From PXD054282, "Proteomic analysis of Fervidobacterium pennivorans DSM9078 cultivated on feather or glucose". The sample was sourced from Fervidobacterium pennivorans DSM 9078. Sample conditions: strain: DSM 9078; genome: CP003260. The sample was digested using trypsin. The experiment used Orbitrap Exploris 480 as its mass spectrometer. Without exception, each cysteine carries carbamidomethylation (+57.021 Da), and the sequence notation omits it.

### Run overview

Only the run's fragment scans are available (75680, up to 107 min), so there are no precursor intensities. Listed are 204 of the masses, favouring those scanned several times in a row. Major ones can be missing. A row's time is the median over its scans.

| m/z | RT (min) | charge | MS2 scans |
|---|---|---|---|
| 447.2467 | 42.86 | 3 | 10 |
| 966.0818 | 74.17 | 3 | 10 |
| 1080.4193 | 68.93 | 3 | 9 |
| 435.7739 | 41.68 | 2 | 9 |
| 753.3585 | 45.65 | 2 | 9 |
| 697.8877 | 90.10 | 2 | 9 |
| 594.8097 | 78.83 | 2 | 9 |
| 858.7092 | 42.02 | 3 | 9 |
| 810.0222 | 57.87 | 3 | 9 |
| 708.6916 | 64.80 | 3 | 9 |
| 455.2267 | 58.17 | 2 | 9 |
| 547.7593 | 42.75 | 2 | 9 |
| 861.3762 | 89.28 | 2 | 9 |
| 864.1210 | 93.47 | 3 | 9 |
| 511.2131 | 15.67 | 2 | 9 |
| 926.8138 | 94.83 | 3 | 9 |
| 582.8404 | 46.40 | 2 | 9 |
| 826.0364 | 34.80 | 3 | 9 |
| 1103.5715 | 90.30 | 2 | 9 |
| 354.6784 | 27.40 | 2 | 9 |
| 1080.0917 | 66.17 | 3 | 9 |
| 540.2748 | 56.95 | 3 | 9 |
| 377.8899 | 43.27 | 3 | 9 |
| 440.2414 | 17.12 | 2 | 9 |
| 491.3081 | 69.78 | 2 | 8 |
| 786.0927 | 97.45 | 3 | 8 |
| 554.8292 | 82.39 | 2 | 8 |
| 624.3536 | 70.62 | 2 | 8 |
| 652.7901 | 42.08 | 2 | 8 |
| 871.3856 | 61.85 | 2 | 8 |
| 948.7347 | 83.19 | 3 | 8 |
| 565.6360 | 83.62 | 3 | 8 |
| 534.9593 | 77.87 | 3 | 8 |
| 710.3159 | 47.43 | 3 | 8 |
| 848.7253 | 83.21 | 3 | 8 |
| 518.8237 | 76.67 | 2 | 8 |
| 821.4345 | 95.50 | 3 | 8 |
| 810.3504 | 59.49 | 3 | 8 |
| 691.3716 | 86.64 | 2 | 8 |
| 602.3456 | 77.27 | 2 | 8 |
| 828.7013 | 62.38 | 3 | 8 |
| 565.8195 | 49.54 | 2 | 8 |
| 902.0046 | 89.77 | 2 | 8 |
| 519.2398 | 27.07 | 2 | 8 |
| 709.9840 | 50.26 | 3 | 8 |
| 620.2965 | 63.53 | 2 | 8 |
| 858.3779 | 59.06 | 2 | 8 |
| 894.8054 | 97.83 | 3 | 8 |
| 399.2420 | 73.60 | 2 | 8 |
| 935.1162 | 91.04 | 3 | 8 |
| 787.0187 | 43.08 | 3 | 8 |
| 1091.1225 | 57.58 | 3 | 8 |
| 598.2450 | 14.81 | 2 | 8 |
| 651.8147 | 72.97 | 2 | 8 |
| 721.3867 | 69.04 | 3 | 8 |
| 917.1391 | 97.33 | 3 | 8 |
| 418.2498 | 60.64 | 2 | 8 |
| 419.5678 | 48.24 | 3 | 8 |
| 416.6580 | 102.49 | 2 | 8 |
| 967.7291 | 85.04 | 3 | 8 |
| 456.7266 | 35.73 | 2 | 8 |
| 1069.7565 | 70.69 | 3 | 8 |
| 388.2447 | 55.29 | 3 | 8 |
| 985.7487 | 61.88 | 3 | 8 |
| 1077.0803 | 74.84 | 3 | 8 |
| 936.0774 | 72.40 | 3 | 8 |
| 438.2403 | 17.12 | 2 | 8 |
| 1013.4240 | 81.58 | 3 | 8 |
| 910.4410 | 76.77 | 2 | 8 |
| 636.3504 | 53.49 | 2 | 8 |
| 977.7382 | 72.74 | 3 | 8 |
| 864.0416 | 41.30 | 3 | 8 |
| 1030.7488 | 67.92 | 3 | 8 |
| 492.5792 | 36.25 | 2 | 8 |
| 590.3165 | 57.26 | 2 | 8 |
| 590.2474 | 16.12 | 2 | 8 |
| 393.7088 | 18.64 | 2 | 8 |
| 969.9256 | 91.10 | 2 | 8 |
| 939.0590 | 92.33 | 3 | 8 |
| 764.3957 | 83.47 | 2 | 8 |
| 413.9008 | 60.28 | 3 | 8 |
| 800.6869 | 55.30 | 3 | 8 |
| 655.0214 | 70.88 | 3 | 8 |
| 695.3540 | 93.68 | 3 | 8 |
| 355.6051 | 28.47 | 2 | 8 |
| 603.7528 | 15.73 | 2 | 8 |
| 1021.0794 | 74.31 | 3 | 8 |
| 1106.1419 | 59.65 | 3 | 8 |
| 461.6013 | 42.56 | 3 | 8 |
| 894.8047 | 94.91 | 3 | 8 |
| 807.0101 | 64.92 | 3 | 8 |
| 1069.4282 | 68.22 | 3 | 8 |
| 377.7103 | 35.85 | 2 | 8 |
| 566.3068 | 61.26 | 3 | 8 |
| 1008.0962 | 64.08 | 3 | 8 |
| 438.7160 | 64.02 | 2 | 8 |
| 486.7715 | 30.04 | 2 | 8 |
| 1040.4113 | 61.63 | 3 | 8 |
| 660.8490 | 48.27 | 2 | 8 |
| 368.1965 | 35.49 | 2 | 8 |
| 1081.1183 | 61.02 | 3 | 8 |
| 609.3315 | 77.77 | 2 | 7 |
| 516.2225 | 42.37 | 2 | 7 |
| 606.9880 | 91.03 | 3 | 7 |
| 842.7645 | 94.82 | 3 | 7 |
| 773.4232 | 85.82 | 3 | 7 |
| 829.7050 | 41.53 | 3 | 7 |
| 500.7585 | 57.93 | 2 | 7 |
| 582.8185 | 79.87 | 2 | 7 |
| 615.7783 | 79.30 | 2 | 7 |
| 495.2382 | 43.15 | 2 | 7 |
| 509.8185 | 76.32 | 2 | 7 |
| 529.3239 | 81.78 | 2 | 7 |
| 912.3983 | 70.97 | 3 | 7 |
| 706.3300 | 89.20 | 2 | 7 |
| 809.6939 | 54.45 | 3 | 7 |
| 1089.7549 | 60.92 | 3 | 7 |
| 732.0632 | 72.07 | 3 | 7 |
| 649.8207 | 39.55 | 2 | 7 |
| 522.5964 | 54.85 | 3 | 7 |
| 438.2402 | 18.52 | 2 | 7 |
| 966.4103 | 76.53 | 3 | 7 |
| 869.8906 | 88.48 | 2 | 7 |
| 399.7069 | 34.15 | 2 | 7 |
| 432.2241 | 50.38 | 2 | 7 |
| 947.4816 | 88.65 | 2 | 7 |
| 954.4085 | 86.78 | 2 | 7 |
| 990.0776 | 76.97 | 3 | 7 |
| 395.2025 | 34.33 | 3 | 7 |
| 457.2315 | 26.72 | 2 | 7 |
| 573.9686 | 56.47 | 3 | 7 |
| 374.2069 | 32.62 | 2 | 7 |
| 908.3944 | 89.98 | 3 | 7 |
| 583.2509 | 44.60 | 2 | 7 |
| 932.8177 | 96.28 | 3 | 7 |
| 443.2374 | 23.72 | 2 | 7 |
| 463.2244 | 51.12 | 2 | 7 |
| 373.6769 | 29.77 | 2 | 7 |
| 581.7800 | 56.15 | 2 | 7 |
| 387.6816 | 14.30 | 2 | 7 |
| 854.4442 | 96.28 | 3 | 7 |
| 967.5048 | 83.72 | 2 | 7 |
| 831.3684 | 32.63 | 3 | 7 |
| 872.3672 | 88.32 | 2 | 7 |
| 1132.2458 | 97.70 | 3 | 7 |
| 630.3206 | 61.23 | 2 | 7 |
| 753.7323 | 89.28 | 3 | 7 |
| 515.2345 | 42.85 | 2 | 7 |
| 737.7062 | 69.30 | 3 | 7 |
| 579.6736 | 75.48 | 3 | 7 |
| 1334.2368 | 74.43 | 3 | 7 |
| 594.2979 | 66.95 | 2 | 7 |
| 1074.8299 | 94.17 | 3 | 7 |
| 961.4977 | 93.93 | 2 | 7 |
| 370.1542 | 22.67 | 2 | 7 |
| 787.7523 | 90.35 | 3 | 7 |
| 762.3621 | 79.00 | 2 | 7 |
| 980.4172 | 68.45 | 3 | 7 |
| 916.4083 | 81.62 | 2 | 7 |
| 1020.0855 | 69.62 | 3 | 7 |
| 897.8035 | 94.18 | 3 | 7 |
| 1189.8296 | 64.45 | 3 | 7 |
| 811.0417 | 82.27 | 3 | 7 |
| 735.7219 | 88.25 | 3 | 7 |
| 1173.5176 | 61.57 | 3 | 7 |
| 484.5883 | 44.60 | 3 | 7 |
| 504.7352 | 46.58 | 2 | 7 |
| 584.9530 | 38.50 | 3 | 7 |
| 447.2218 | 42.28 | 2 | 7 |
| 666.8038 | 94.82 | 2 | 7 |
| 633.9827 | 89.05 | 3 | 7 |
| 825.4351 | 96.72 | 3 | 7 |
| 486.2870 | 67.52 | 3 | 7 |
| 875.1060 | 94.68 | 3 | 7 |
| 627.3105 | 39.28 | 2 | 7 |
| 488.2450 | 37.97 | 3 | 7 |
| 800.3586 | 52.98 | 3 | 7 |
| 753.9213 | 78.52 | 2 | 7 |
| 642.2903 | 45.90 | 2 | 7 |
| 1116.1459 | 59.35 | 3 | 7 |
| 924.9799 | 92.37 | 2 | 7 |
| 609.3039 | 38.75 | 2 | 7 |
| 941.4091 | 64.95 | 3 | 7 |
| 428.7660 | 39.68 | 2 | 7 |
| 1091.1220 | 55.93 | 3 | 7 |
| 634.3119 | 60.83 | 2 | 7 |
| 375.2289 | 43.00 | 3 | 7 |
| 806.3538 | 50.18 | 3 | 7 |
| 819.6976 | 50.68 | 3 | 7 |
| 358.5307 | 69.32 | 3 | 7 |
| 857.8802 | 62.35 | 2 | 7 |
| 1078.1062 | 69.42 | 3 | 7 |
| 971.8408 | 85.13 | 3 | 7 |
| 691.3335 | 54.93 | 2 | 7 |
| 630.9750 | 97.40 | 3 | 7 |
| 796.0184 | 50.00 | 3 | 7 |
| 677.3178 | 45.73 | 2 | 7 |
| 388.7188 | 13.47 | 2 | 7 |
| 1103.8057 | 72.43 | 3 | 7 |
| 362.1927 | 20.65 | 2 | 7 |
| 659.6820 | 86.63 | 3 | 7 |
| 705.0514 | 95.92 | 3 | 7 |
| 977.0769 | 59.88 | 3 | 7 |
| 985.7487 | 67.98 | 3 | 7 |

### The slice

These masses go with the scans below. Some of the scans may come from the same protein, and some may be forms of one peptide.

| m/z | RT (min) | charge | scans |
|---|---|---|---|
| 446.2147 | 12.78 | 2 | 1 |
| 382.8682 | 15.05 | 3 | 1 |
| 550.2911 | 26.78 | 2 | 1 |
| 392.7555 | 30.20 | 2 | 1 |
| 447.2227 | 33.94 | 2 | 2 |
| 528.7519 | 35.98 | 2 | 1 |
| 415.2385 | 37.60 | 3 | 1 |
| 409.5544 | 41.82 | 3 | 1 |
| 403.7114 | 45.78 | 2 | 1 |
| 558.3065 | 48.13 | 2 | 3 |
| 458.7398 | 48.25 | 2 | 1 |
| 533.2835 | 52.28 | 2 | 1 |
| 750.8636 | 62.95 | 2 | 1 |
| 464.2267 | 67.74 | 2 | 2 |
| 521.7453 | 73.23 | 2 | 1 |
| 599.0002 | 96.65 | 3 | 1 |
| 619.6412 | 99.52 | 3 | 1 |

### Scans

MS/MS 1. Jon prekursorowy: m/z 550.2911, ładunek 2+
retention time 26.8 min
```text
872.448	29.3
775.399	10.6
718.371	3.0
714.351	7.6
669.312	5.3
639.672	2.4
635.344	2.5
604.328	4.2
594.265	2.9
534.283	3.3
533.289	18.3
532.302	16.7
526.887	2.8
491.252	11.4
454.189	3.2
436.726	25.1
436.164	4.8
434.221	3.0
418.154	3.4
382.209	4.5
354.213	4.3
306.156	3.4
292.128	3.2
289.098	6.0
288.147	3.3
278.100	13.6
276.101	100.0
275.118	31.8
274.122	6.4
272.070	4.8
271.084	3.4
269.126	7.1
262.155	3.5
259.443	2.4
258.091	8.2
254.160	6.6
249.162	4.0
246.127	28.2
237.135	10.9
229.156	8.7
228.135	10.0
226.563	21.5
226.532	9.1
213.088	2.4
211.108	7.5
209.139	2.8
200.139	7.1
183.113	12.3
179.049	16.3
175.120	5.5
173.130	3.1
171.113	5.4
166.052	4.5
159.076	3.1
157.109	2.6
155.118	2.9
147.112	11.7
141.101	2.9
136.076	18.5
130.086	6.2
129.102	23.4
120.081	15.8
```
Peak identities: {"y1 +K": 147.112, "y4 +SAE": 434.221, "y5 +G": 491.252, "y5++": 246.127, "y6 +I": 604.328, "y7 +N": 718.371, "y8 +G": 775.399, "y9 +P": 872.448, "y9++": 436.726, "b2 +LN": 228.135, "b4 +PG": 382.209, "y1-H2O": 129.102, "y1-NH3": 130.086, "b2-NH3": 211.108, "a2": 200.139, "a4": 354.213, "int NPG": 269.126}
Best match: LNPGNIGSAEK - firm

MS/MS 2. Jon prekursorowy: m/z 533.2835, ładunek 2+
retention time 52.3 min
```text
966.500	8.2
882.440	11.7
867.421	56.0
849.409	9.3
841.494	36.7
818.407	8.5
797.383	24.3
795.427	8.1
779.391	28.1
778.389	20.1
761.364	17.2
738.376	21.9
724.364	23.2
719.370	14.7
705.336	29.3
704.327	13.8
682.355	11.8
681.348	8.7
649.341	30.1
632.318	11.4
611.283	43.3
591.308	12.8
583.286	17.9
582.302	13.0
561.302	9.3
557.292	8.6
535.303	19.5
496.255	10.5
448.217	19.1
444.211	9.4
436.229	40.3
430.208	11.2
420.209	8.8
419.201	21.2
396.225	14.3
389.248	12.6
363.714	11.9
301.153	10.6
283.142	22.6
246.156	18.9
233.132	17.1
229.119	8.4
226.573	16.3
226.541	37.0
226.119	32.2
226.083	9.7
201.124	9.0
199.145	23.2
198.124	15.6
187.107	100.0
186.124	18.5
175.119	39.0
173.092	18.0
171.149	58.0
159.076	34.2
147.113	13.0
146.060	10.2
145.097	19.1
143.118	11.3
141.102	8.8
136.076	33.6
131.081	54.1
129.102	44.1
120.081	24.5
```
Peak identities: {"y1 +R": 175.119, "y3 +TL": 389.248, "y5 +SD": 591.308, "y6 +F": 738.376, "y7 +E": 867.421, "y8 +V": 966.500, "b2 +VV": 199.145, "y7-H2O": 849.409, "a2": 171.149, "F immonium": 120.081}
Best match: VVEFSDTLR - firm

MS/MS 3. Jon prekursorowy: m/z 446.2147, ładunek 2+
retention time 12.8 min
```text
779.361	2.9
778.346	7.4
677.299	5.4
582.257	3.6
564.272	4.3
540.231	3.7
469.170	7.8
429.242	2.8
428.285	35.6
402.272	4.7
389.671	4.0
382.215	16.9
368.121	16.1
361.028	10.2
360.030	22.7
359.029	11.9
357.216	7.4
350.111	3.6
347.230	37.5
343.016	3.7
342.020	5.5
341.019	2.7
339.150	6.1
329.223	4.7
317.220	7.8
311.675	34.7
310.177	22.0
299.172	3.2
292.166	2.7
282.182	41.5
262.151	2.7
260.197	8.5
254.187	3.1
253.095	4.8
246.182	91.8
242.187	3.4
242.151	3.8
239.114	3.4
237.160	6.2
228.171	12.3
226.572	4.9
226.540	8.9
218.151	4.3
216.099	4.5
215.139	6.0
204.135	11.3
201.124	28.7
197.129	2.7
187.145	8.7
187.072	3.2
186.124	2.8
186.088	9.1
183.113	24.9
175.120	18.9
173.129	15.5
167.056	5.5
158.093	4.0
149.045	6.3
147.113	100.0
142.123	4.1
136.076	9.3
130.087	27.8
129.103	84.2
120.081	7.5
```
Peak identities: {"y1 +K": 147.113, "y2 +Y": 310.177, "y4 +DD": 540.231, "y5 +H": 677.299, "y5++": 339.150, "y6 +T": 778.346, "y6++": 389.671, "b2 +LT": 215.139, "b5 +HDD": 582.257, "y1-H2O": 129.103, "y1-NH3": 130.087, "y2-H2O": 292.166, "b2-H2O": 197.129, "a2": 187.145, "int HDD": 368.121, "int THDD": 469.170, "Y immonium": 136.076}
Best match: LTHDDYK - firm

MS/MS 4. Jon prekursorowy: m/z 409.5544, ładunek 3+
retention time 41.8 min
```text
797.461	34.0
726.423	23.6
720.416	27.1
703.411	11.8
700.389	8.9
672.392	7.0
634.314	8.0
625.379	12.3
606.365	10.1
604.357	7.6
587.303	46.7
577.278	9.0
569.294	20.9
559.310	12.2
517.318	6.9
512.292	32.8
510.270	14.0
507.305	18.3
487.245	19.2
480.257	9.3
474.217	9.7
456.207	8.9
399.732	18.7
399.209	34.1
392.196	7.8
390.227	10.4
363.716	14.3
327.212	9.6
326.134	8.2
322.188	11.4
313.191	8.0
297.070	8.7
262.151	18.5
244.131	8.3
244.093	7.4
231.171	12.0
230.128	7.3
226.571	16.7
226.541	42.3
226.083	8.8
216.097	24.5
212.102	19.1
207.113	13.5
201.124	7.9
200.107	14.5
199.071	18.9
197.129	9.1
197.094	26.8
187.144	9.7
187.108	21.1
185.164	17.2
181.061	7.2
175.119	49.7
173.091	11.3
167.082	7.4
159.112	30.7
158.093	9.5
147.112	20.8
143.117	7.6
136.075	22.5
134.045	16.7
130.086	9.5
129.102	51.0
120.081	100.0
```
Peak identities: {"y1 +R": 175.119, "y2 +S": 262.151, "y3 +H": 399.209, "y3++": 200.107, "y4 +L": 512.292, "y5 +L": 625.379, "y5++": 313.191, "y6 +T": 726.423, "y6++": 363.716, "y7 +A": 797.461, "b2 +NE": 244.093, "y1-NH3": 158.093, "y7-H2O++": 390.227, "b2-H2O": 226.083, "a2": 216.097}
Best match: NESVATLLHSR - firm
Another precursor seems to contribute: GRICFNSAFR/3 at m/z 409.87, with y2 322.188, b3 327.212, y4 480.257, b4 487.245, b5 634.314

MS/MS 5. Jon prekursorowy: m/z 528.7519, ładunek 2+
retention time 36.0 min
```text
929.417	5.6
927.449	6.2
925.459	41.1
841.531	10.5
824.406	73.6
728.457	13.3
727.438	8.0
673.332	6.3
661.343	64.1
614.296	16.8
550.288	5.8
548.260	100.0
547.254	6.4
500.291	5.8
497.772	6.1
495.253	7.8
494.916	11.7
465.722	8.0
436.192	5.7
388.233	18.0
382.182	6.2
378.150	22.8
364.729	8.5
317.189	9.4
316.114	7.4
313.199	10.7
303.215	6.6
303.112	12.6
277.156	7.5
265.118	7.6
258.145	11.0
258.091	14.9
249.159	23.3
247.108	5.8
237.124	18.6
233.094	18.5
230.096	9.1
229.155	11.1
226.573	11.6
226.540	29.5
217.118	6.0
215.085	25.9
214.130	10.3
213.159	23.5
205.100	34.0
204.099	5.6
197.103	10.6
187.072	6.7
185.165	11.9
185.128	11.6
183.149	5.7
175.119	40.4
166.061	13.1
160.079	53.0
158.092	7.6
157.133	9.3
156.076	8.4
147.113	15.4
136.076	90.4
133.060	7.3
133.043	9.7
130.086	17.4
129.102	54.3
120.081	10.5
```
Peak identities: {"y1 +R": 175.119, "y3 +AA": 317.189, "y4 +A": 388.233, "y5 +C": 548.260, "y6 +I": 661.343, "y7 +Y": 824.406, "y8 +T": 925.459, "b2 +MT": 233.094, "y1-NH3": 158.092, "b2-H2O": 215.085, "b3-H2O": 378.150, "a2": 205.100, "int TY-CO": 237.124, "int TY-H2O": 247.108, "int YI-CO": 249.159, "int TY": 265.118, "int YI": 277.156, "int CAA": 303.112, "C(cam) immonium": 133.043, "Y immonium": 136.076}
Best match: MTYICAAAR - firm

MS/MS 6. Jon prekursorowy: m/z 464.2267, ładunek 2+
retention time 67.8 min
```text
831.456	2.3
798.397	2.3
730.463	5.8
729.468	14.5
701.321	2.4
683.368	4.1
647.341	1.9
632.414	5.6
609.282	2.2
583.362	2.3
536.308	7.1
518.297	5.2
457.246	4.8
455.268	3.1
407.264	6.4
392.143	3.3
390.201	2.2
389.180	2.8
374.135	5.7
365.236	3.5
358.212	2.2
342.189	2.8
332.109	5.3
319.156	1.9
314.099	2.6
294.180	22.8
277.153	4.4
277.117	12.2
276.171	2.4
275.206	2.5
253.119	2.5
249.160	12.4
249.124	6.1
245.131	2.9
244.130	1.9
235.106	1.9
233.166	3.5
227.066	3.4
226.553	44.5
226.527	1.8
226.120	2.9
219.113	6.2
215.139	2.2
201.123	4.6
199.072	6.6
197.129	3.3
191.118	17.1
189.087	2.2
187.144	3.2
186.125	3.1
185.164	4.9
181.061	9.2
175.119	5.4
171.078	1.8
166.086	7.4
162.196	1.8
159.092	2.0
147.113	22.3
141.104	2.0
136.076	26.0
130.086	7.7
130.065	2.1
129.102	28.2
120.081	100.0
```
Peak identities: {"y1 +K": 147.113, "y2 +F": 294.180, "y3 +I": 407.264, "y4 +E": 536.308, "y5 +F": 683.368, "y5++": 342.189, "y6 +D": 798.397, "b3 +EDF": 392.143, "y1-H2O": 129.102, "y1-NH3": 130.086, "y2-H2O": 276.171, "y2-NH3": 277.153, "y4-H2O": 518.297, "b2-H2O": 227.066, "b3-H2O": 374.135, "int FEI": 390.201, "F immonium": 120.081}
Best match: EDFEIFK - firm

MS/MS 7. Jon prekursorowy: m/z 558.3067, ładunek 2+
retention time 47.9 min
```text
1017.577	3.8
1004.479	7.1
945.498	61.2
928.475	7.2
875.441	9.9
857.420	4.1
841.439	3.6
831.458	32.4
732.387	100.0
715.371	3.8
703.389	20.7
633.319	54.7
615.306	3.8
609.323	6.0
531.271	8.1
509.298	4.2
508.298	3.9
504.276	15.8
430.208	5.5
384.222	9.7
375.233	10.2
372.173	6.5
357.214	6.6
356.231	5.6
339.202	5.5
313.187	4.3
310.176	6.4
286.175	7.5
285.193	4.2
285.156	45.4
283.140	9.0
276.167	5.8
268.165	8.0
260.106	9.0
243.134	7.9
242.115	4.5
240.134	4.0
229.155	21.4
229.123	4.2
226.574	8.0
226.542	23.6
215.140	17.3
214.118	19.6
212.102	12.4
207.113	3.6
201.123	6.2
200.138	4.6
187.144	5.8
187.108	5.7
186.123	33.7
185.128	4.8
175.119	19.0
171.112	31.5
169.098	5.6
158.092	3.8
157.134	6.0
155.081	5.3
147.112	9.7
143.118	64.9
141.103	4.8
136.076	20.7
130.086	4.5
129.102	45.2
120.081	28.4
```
Peak identities: {"y1 +R": 175.119, "y2 +T": 276.167, "y3 +V": 375.233, "y4 +E": 504.276, "y5 +E": 633.319, "y6 +V": 732.387, "y7 +V": 831.458, "y8 +N": 945.498, "b2 +AV": 171.112, "b3 +N": 285.156, "b4 +V": 384.222, "y1-NH3": 158.092, "y5-H2O": 615.306, "y8-NH3": 928.475, "a2": 143.118, "a4": 356.231, "int VN-CO": 186.123, "int VT": 201.123, "int VN": 214.118, "int VNV": 313.187}
Best match: AVNVVEEVTR - firm

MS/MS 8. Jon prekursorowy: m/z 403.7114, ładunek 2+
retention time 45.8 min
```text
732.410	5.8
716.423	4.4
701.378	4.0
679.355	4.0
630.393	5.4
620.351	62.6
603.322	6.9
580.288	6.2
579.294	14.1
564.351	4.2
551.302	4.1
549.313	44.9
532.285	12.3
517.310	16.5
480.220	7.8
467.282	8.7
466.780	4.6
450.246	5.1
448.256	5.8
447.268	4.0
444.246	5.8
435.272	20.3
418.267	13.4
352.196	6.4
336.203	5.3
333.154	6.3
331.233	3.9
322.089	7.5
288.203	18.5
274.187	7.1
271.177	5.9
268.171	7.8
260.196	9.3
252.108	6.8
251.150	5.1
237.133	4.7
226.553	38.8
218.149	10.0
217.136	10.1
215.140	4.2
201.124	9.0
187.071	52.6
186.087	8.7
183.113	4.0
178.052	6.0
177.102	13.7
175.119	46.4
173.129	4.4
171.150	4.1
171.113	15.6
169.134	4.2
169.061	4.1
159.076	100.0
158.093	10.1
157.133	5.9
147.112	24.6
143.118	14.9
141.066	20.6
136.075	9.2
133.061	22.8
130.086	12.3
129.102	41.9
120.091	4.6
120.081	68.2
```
Peak identities: {"y1 +R": 175.119, "y2 +L": 288.203, "y3 +F": 435.272, "y4 +N": 549.313, "y5 +A": 620.351, "b2 +DA": 187.071, "y1-NH3": 158.093, "y2-NH3": 271.177, "y4-NH3": 532.285, "y5-NH3": 603.322, "b2-H2O": 169.061, "a2": 159.076, "int AN": 186.087, "int ANF": 333.154, "F immonium": 120.081}
Best match: DAANFLR - firm
Another precursor seems to contribute: VVHNIDISALK/3 at m/z 403.57, with y1 147.112, y2 260.196, y3 331.233, b3 336.203, y4 418.267, b4 450.246

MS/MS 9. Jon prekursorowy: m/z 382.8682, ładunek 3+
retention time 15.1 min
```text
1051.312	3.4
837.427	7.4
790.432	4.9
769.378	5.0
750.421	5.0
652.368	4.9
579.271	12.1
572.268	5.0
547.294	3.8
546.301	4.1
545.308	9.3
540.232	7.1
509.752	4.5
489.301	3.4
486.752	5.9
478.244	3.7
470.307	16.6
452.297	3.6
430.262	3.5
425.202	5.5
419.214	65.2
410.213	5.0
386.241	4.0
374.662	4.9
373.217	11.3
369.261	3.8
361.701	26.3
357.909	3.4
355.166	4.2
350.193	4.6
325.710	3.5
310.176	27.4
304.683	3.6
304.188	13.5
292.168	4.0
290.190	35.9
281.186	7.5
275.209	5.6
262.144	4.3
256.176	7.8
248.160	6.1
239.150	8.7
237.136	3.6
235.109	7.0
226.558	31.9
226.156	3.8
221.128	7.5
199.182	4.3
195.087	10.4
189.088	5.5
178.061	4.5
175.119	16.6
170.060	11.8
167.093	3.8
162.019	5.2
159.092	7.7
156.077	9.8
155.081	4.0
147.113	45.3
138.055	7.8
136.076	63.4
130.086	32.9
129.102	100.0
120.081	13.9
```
Against scan 3, this peptide measures about 255.17 Da heavier. The peaks in common include that scan's y1, y2 and y4. Moved by the same mass: that scan's b2 to 470.307 (b4 here), b5 to 837.427 (b7 here).
Peak identities: {"y1 +K": 147.113, "y2 +Y": 310.176, "y3 +D": 425.202, "y4 +D": 540.232, "b2 +VR": 256.176, "b3 +L": 369.261, "b4 +T": 470.307, "b5++ +H": 304.188, "b6++ +D": 361.701, "b7 +D": 837.427, "b7++": 419.214, "y1-H2O": 129.102, "y1-NH3": 130.086, "y2-H2O": 292.168, "b2-NH3": 239.150, "b2-NH3++": 120.081, "b4-H2O": 452.297, "b7-H2O++": 410.213, "Y immonium": 136.076}
Best match: VRLTHDDYK - firm

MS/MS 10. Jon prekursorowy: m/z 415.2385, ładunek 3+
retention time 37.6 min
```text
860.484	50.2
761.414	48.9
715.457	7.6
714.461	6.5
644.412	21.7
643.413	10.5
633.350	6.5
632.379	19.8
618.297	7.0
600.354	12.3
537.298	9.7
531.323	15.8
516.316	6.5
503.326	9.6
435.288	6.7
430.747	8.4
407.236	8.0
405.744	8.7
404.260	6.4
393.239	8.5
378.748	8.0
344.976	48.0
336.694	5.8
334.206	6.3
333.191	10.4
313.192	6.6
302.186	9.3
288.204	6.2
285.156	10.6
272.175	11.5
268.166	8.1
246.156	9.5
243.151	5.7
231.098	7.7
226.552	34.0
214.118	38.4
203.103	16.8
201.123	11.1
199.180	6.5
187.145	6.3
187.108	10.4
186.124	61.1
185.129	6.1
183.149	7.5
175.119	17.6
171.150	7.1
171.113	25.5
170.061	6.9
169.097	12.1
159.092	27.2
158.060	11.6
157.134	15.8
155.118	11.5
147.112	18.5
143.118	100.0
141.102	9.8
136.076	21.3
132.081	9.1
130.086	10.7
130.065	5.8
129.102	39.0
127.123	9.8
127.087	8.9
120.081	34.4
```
Compared with scan 7, this peptide measures about 128.09 Da heavier. Recurring here: scan 7's b2 and b3. Moved by the same mass: scan 7's y2 to 404.260 (y3 here), y3 to 503.326 (y4 here), y4 to 632.379 (y5 here), y5 to 761.414 (y6 here), y6 to 860.484 (y7 here).
Peak identities: {"y1 +K": 147.112, "y3 +TR": 404.260, "y4 +V": 503.326, "y5 +E": 632.379, "y6 +E": 761.414, "y7 +V": 860.484, "y7++": 430.747, "y9++ +NV": 537.298, "b2 +AV": 171.113, "b3 +N": 285.156, "y1-H2O": 129.102, "y1-NH3": 130.086, "a2": 143.118}
Best match: AVNVVEEVTRK - firm

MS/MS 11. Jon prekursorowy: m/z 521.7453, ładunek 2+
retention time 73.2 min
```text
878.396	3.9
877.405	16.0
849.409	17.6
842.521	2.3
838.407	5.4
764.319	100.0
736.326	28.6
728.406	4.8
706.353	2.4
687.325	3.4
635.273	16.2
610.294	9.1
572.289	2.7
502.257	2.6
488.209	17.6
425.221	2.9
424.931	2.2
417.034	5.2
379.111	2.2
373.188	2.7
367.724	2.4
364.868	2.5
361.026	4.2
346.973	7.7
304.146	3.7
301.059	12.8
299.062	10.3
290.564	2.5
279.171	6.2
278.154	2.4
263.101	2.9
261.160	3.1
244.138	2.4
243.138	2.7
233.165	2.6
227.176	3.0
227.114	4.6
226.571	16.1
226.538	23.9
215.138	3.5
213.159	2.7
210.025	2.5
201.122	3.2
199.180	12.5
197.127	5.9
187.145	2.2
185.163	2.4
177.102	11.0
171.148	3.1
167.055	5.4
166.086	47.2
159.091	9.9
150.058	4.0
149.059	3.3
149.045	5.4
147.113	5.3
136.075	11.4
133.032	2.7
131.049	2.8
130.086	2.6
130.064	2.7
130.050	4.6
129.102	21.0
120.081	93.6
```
Peak identities: {"y1 +F": 166.086, "y2 +I": 279.171, "b2 +SR": 244.138, "b3 +E": 373.188, "b4 +D": 488.209, "b5 +F": 635.273, "b6 +E": 764.319, "b7 +I": 877.405, "y2-H2O": 261.160, "b2-NH3": 227.114, "a6": 736.326, "a7": 849.409, "int DF": 263.101, "F immonium": 120.081}
Best match: SREDFEIF - firm

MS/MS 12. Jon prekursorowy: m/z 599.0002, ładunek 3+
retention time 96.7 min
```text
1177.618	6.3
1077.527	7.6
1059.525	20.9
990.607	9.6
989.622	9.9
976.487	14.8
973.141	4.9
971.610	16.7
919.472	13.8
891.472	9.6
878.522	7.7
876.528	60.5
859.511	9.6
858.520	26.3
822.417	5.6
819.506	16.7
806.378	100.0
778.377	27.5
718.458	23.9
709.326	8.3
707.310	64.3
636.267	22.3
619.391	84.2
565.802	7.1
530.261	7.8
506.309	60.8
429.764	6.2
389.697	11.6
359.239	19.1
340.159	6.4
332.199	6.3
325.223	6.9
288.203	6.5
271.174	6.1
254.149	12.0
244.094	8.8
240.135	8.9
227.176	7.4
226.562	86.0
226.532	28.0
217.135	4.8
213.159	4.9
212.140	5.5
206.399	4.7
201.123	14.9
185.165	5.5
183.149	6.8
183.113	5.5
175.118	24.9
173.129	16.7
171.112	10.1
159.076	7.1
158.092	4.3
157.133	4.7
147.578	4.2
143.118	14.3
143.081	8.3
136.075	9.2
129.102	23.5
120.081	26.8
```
Peak identities: {"y1 +R": 175.118, "y2 +L": 288.203, "y3 +A": 359.239, "y4 +F": 506.309, "y5 +L": 619.391, "y6 +V": 718.458, "y7 +T": 819.506, "y8 +G": 876.528, "y9 +L": 989.622, "b5": 636.267, "b6 +A": 707.310, "b7 +V": 806.378, "b8 +L": 919.472, "b9 +G": 976.487, "b10 +T": 1077.527, "y1-NH3": 158.092, "y2-NH3": 271.174, "y8-H2O": 858.520, "y8-NH3": 859.511, "y8-H2O++": 429.764, "y9-H2O": 971.610, "b10-H2O": 1059.525, "b10-H2O++": 530.261, "a7": 778.377, "a8": 891.472, "int AV-CO": 143.118, "int GT": 159.076, "int AV": 171.112, "int TV-CO": 173.129, "int TV-H2O": 183.113, "int VL-CO": 185.165, "int TV": 201.123, "int VL": 213.159, "int LFA": 332.199, "F immonium": 120.081, "Y immonium": 136.075}
Best match: SNRYDAVLGTVLFALR - firm

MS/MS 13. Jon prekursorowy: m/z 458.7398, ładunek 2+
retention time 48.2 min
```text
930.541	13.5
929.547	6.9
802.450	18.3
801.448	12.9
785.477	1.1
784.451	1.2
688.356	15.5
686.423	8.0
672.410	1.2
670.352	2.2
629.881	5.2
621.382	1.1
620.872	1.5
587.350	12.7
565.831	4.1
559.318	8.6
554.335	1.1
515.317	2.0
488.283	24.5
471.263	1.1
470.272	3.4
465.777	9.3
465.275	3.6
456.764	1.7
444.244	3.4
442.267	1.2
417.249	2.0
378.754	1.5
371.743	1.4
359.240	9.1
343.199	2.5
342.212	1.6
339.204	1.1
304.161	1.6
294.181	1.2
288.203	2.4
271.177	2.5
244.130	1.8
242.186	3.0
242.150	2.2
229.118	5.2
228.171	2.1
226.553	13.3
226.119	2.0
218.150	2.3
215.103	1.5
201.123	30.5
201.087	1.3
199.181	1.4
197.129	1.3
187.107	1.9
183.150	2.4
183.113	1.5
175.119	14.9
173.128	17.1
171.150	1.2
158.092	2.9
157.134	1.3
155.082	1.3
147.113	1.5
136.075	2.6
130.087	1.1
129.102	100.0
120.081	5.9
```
Peak identities: {"y1 +R": 175.119, "y2 +E": 304.161, "y3 +L": 417.249, "y4 +A": 488.283, "y5 +A": 559.318, "y6 +E": 688.356, "y7 +I": 801.448, "b2 +DI": 229.118, "y1-NH3": 158.092, "y4-H2O": 470.272, "y6-H2O": 670.352, "a2": 201.123}
Best match: DIEAALER - firm
Another precursor seems to contribute: IKTVKDVVEAIR/3 at m/z 457.62, with b2 242.186, y2 288.203, y3 359.240, y5 587.350, y6 686.423, y8 929.547

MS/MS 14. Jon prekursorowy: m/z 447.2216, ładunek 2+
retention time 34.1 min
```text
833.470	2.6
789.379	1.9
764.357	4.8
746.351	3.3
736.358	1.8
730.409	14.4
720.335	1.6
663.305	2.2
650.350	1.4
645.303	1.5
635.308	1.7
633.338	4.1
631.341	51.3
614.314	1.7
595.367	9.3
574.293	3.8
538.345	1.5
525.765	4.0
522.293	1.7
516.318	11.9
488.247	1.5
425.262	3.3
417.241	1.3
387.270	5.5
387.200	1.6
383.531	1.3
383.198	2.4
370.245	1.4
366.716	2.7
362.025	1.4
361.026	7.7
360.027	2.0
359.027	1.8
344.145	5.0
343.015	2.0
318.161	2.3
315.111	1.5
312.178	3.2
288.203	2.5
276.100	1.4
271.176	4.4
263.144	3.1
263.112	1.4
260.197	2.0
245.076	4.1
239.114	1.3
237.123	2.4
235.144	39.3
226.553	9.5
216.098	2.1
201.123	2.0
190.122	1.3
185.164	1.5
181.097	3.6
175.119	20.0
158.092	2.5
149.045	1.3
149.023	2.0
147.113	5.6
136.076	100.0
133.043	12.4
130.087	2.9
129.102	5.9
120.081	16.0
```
Peak identities: {"y1 +K": 147.113, "y2 +L": 260.197, "y4 +DF": 522.293, "y5 +Q": 650.350, "y1-H2O": 129.102, "y1-NH3": 130.087, "a2": 216.098, "F immonium": 120.081}
Best match: NEQDFLK - good

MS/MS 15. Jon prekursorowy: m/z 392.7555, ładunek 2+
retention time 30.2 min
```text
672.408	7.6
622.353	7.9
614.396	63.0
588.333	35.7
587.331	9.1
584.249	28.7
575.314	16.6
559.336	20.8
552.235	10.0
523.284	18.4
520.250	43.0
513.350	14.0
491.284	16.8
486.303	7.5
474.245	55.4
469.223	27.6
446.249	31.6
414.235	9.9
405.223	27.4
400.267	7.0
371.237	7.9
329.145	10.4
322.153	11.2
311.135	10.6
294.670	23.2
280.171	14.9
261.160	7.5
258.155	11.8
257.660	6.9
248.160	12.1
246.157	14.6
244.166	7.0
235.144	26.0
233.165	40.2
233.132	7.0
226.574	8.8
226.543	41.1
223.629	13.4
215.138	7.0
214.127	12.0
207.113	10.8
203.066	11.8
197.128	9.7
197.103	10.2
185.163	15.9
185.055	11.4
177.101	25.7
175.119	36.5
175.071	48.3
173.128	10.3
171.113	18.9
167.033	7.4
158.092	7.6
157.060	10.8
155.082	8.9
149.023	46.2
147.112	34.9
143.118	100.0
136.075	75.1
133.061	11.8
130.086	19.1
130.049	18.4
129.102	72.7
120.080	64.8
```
Peak identities: {"y1 +K": 147.112, "y2 +P": 244.166, "y3 +R": 400.267, "y4 +I": 513.350, "y5 +T": 614.396, "b2 +GI": 171.113, "y1-H2O": 129.102, "y1-NH3": 130.086, "a2": 143.118}
Best match: GITIRPK - fair

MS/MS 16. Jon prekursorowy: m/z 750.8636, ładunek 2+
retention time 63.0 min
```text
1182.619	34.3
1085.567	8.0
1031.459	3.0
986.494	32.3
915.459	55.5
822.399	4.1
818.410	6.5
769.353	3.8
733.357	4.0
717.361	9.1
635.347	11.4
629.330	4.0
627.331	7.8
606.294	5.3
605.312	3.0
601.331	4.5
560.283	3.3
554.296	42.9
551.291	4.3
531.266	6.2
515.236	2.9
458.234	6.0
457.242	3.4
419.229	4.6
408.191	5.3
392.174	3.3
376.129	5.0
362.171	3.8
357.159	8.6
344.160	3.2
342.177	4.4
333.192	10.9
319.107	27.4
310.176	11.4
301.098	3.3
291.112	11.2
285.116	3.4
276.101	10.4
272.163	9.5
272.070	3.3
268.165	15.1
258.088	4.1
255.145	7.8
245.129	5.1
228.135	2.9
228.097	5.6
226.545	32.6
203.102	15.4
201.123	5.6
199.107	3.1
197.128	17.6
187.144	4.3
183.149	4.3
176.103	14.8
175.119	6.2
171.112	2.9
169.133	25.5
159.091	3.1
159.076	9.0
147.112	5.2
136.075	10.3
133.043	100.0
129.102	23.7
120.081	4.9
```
Peak identities: {"y1 +K": 147.112, "y2 +Y": 310.176, "y3 +F": 457.242, "y4 +P": 554.296, "y5 +Y": 717.361, "y6 +T": 818.410, "y7 +P": 915.459, "y7++": 458.234, "y8 +A": 986.494, "y9 +V": 1085.567, "y10 +P": 1182.619, "b2 +TG": 159.076, "b3 +C": 319.107, "y1-H2O": 129.102, "b3-H2O": 301.098, "a3": 291.112, "int PVA": 268.165, "int PTY-H2O": 344.160, "int CPV": 357.159, "int PTY": 362.171, "int YPF": 408.191, "int PTYPF": 606.294, "int PVAPTY": 629.330, "int PTYPFY": 769.353, "F immonium": 120.081, "C(cam) immonium": 133.043, "Y immonium": 136.075}
Best match: TGCPVAPTYPFYK - firm

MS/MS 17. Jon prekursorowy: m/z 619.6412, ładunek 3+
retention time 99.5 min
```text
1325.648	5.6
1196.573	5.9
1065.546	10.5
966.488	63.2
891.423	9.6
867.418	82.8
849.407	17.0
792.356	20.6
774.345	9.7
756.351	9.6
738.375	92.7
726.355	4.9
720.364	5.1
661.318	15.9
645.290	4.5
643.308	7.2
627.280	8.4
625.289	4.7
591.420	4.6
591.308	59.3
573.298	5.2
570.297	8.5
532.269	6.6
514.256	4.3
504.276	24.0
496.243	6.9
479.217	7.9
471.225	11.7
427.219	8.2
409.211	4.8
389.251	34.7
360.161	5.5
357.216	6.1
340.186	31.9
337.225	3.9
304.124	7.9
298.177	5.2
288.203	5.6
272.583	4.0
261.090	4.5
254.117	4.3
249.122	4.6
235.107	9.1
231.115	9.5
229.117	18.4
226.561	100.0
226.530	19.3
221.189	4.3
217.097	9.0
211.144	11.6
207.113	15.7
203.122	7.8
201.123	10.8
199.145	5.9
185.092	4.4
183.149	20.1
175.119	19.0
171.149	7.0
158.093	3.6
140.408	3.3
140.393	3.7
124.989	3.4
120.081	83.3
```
Relative to scan 2, this peptide measures about 791.35 Da heavier. The peaks in common include that scan's y1, y3, y5, y6, y7 and y8.
Peak identities: {"y1 +R": 175.119, "y2 +L": 288.203, "y3 +T": 389.251, "y4 +D": 504.276, "y5 +S": 591.308, "y6 +F": 738.375, "y7 +E": 867.418, "y8 +V": 966.488, "y9 +V": 1065.546, "y11 +EM": 1325.648, "b2 +FS": 235.107, "b5 +SPI": 532.269, "b6 +E": 661.318, "b7 +M": 792.356, "b8 +V": 891.423, "y1-NH3": 158.093, "y5-H2O": 573.298, "y6-H2O": 720.364, "y7-H2O": 849.407, "b2-H2O": 217.097, "b3-H2O": 304.124, "b6-H2O": 643.308, "b7-H2O": 774.345, "a2": 207.113, "int VV-CO": 171.149, "int PI-CO": 183.149, "int SP": 185.092, "int VV": 199.145, "int VE-CO": 201.123, "int MV-CO": 203.122, "int PI": 211.144, "int VE": 229.117, "int MV": 231.115, "int EM": 261.090, "int SPI": 298.177, "int PIE": 340.186, "int EMV": 360.161, "int SPIE": 427.219, "int PIEM": 471.225, "int PIEMV": 570.297, "F immonium": 120.081}
Best match: FSSPIEMVVEFSDTLR - firm

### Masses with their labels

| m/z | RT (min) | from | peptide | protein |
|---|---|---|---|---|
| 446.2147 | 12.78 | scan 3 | LTHDDYK | D-aminopeptidase (H9UF17) |
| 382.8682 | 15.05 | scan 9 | VRLTHDDYK | D-aminopeptidase (H9UF17) |
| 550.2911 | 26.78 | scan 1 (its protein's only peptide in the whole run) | LNPGNIGSAEK | ispG (rests on one peptide) |
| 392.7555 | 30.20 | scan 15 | GITIRPK (uncertain) | Pentulose/hexulose kinase (H9U9U9), if the peptide is right |
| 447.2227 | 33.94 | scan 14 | NEQDFLK | Pentulose/hexulose kinase (H9U9U9) |
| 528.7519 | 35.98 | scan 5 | MTYICAAAR | D-aminopeptidase (H9UF17) |
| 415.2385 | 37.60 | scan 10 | AVNVVEEVTRK | Pentulose/hexulose kinase (H9U9U9) |
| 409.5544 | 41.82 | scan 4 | NESVATLLHSR | Pentulose/hexulose kinase (H9U9U9) |
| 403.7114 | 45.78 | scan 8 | DAANFLR | Pentulose/hexulose kinase (H9U9U9) |
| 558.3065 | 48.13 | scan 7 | AVNVVEEVTR | Pentulose/hexulose kinase (H9U9U9) |
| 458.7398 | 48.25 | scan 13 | DIEAALER | Pentulose/hexulose kinase (H9U9U9) |
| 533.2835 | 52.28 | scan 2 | VVEFSDTLR | D-aminopeptidase (H9UF17) |
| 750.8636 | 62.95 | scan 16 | TGCPVAPTYPFYK | Pentulose/hexulose kinase (H9U9U9) |
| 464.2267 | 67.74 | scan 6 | EDFEIFK | D-aminopeptidase (H9UF17) |
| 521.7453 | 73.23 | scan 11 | SREDFEIF | D-aminopeptidase (H9UF17) |
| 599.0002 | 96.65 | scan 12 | SNRYDAVLGTVLFALR | Pentulose/hexulose kinase (H9U9U9) |
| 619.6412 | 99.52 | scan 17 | FSSPIEMVVEFSDTLR | D-aminopeptidase (H9UF17) |

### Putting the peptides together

- Scans 2, 3, 5, 6, 9, 11 and 17: 7 peptides of D-aminopeptidase (Ferpe_2064, H9UF17). These scans cover residues 209-233, 251-259 and 268-276 of its 279 residues.
- Scans 4, 7, 8, 10, 12, 13, 14 and 16: 8 peptides of Pentulose/hexulose kinase (Ferpe_0137, H9U9U9). These scans cover residues 51-58, 62-68, 119-142, 149-155, 400-410 and 446-461 of its 516 residues. Scan 15 may belong here too.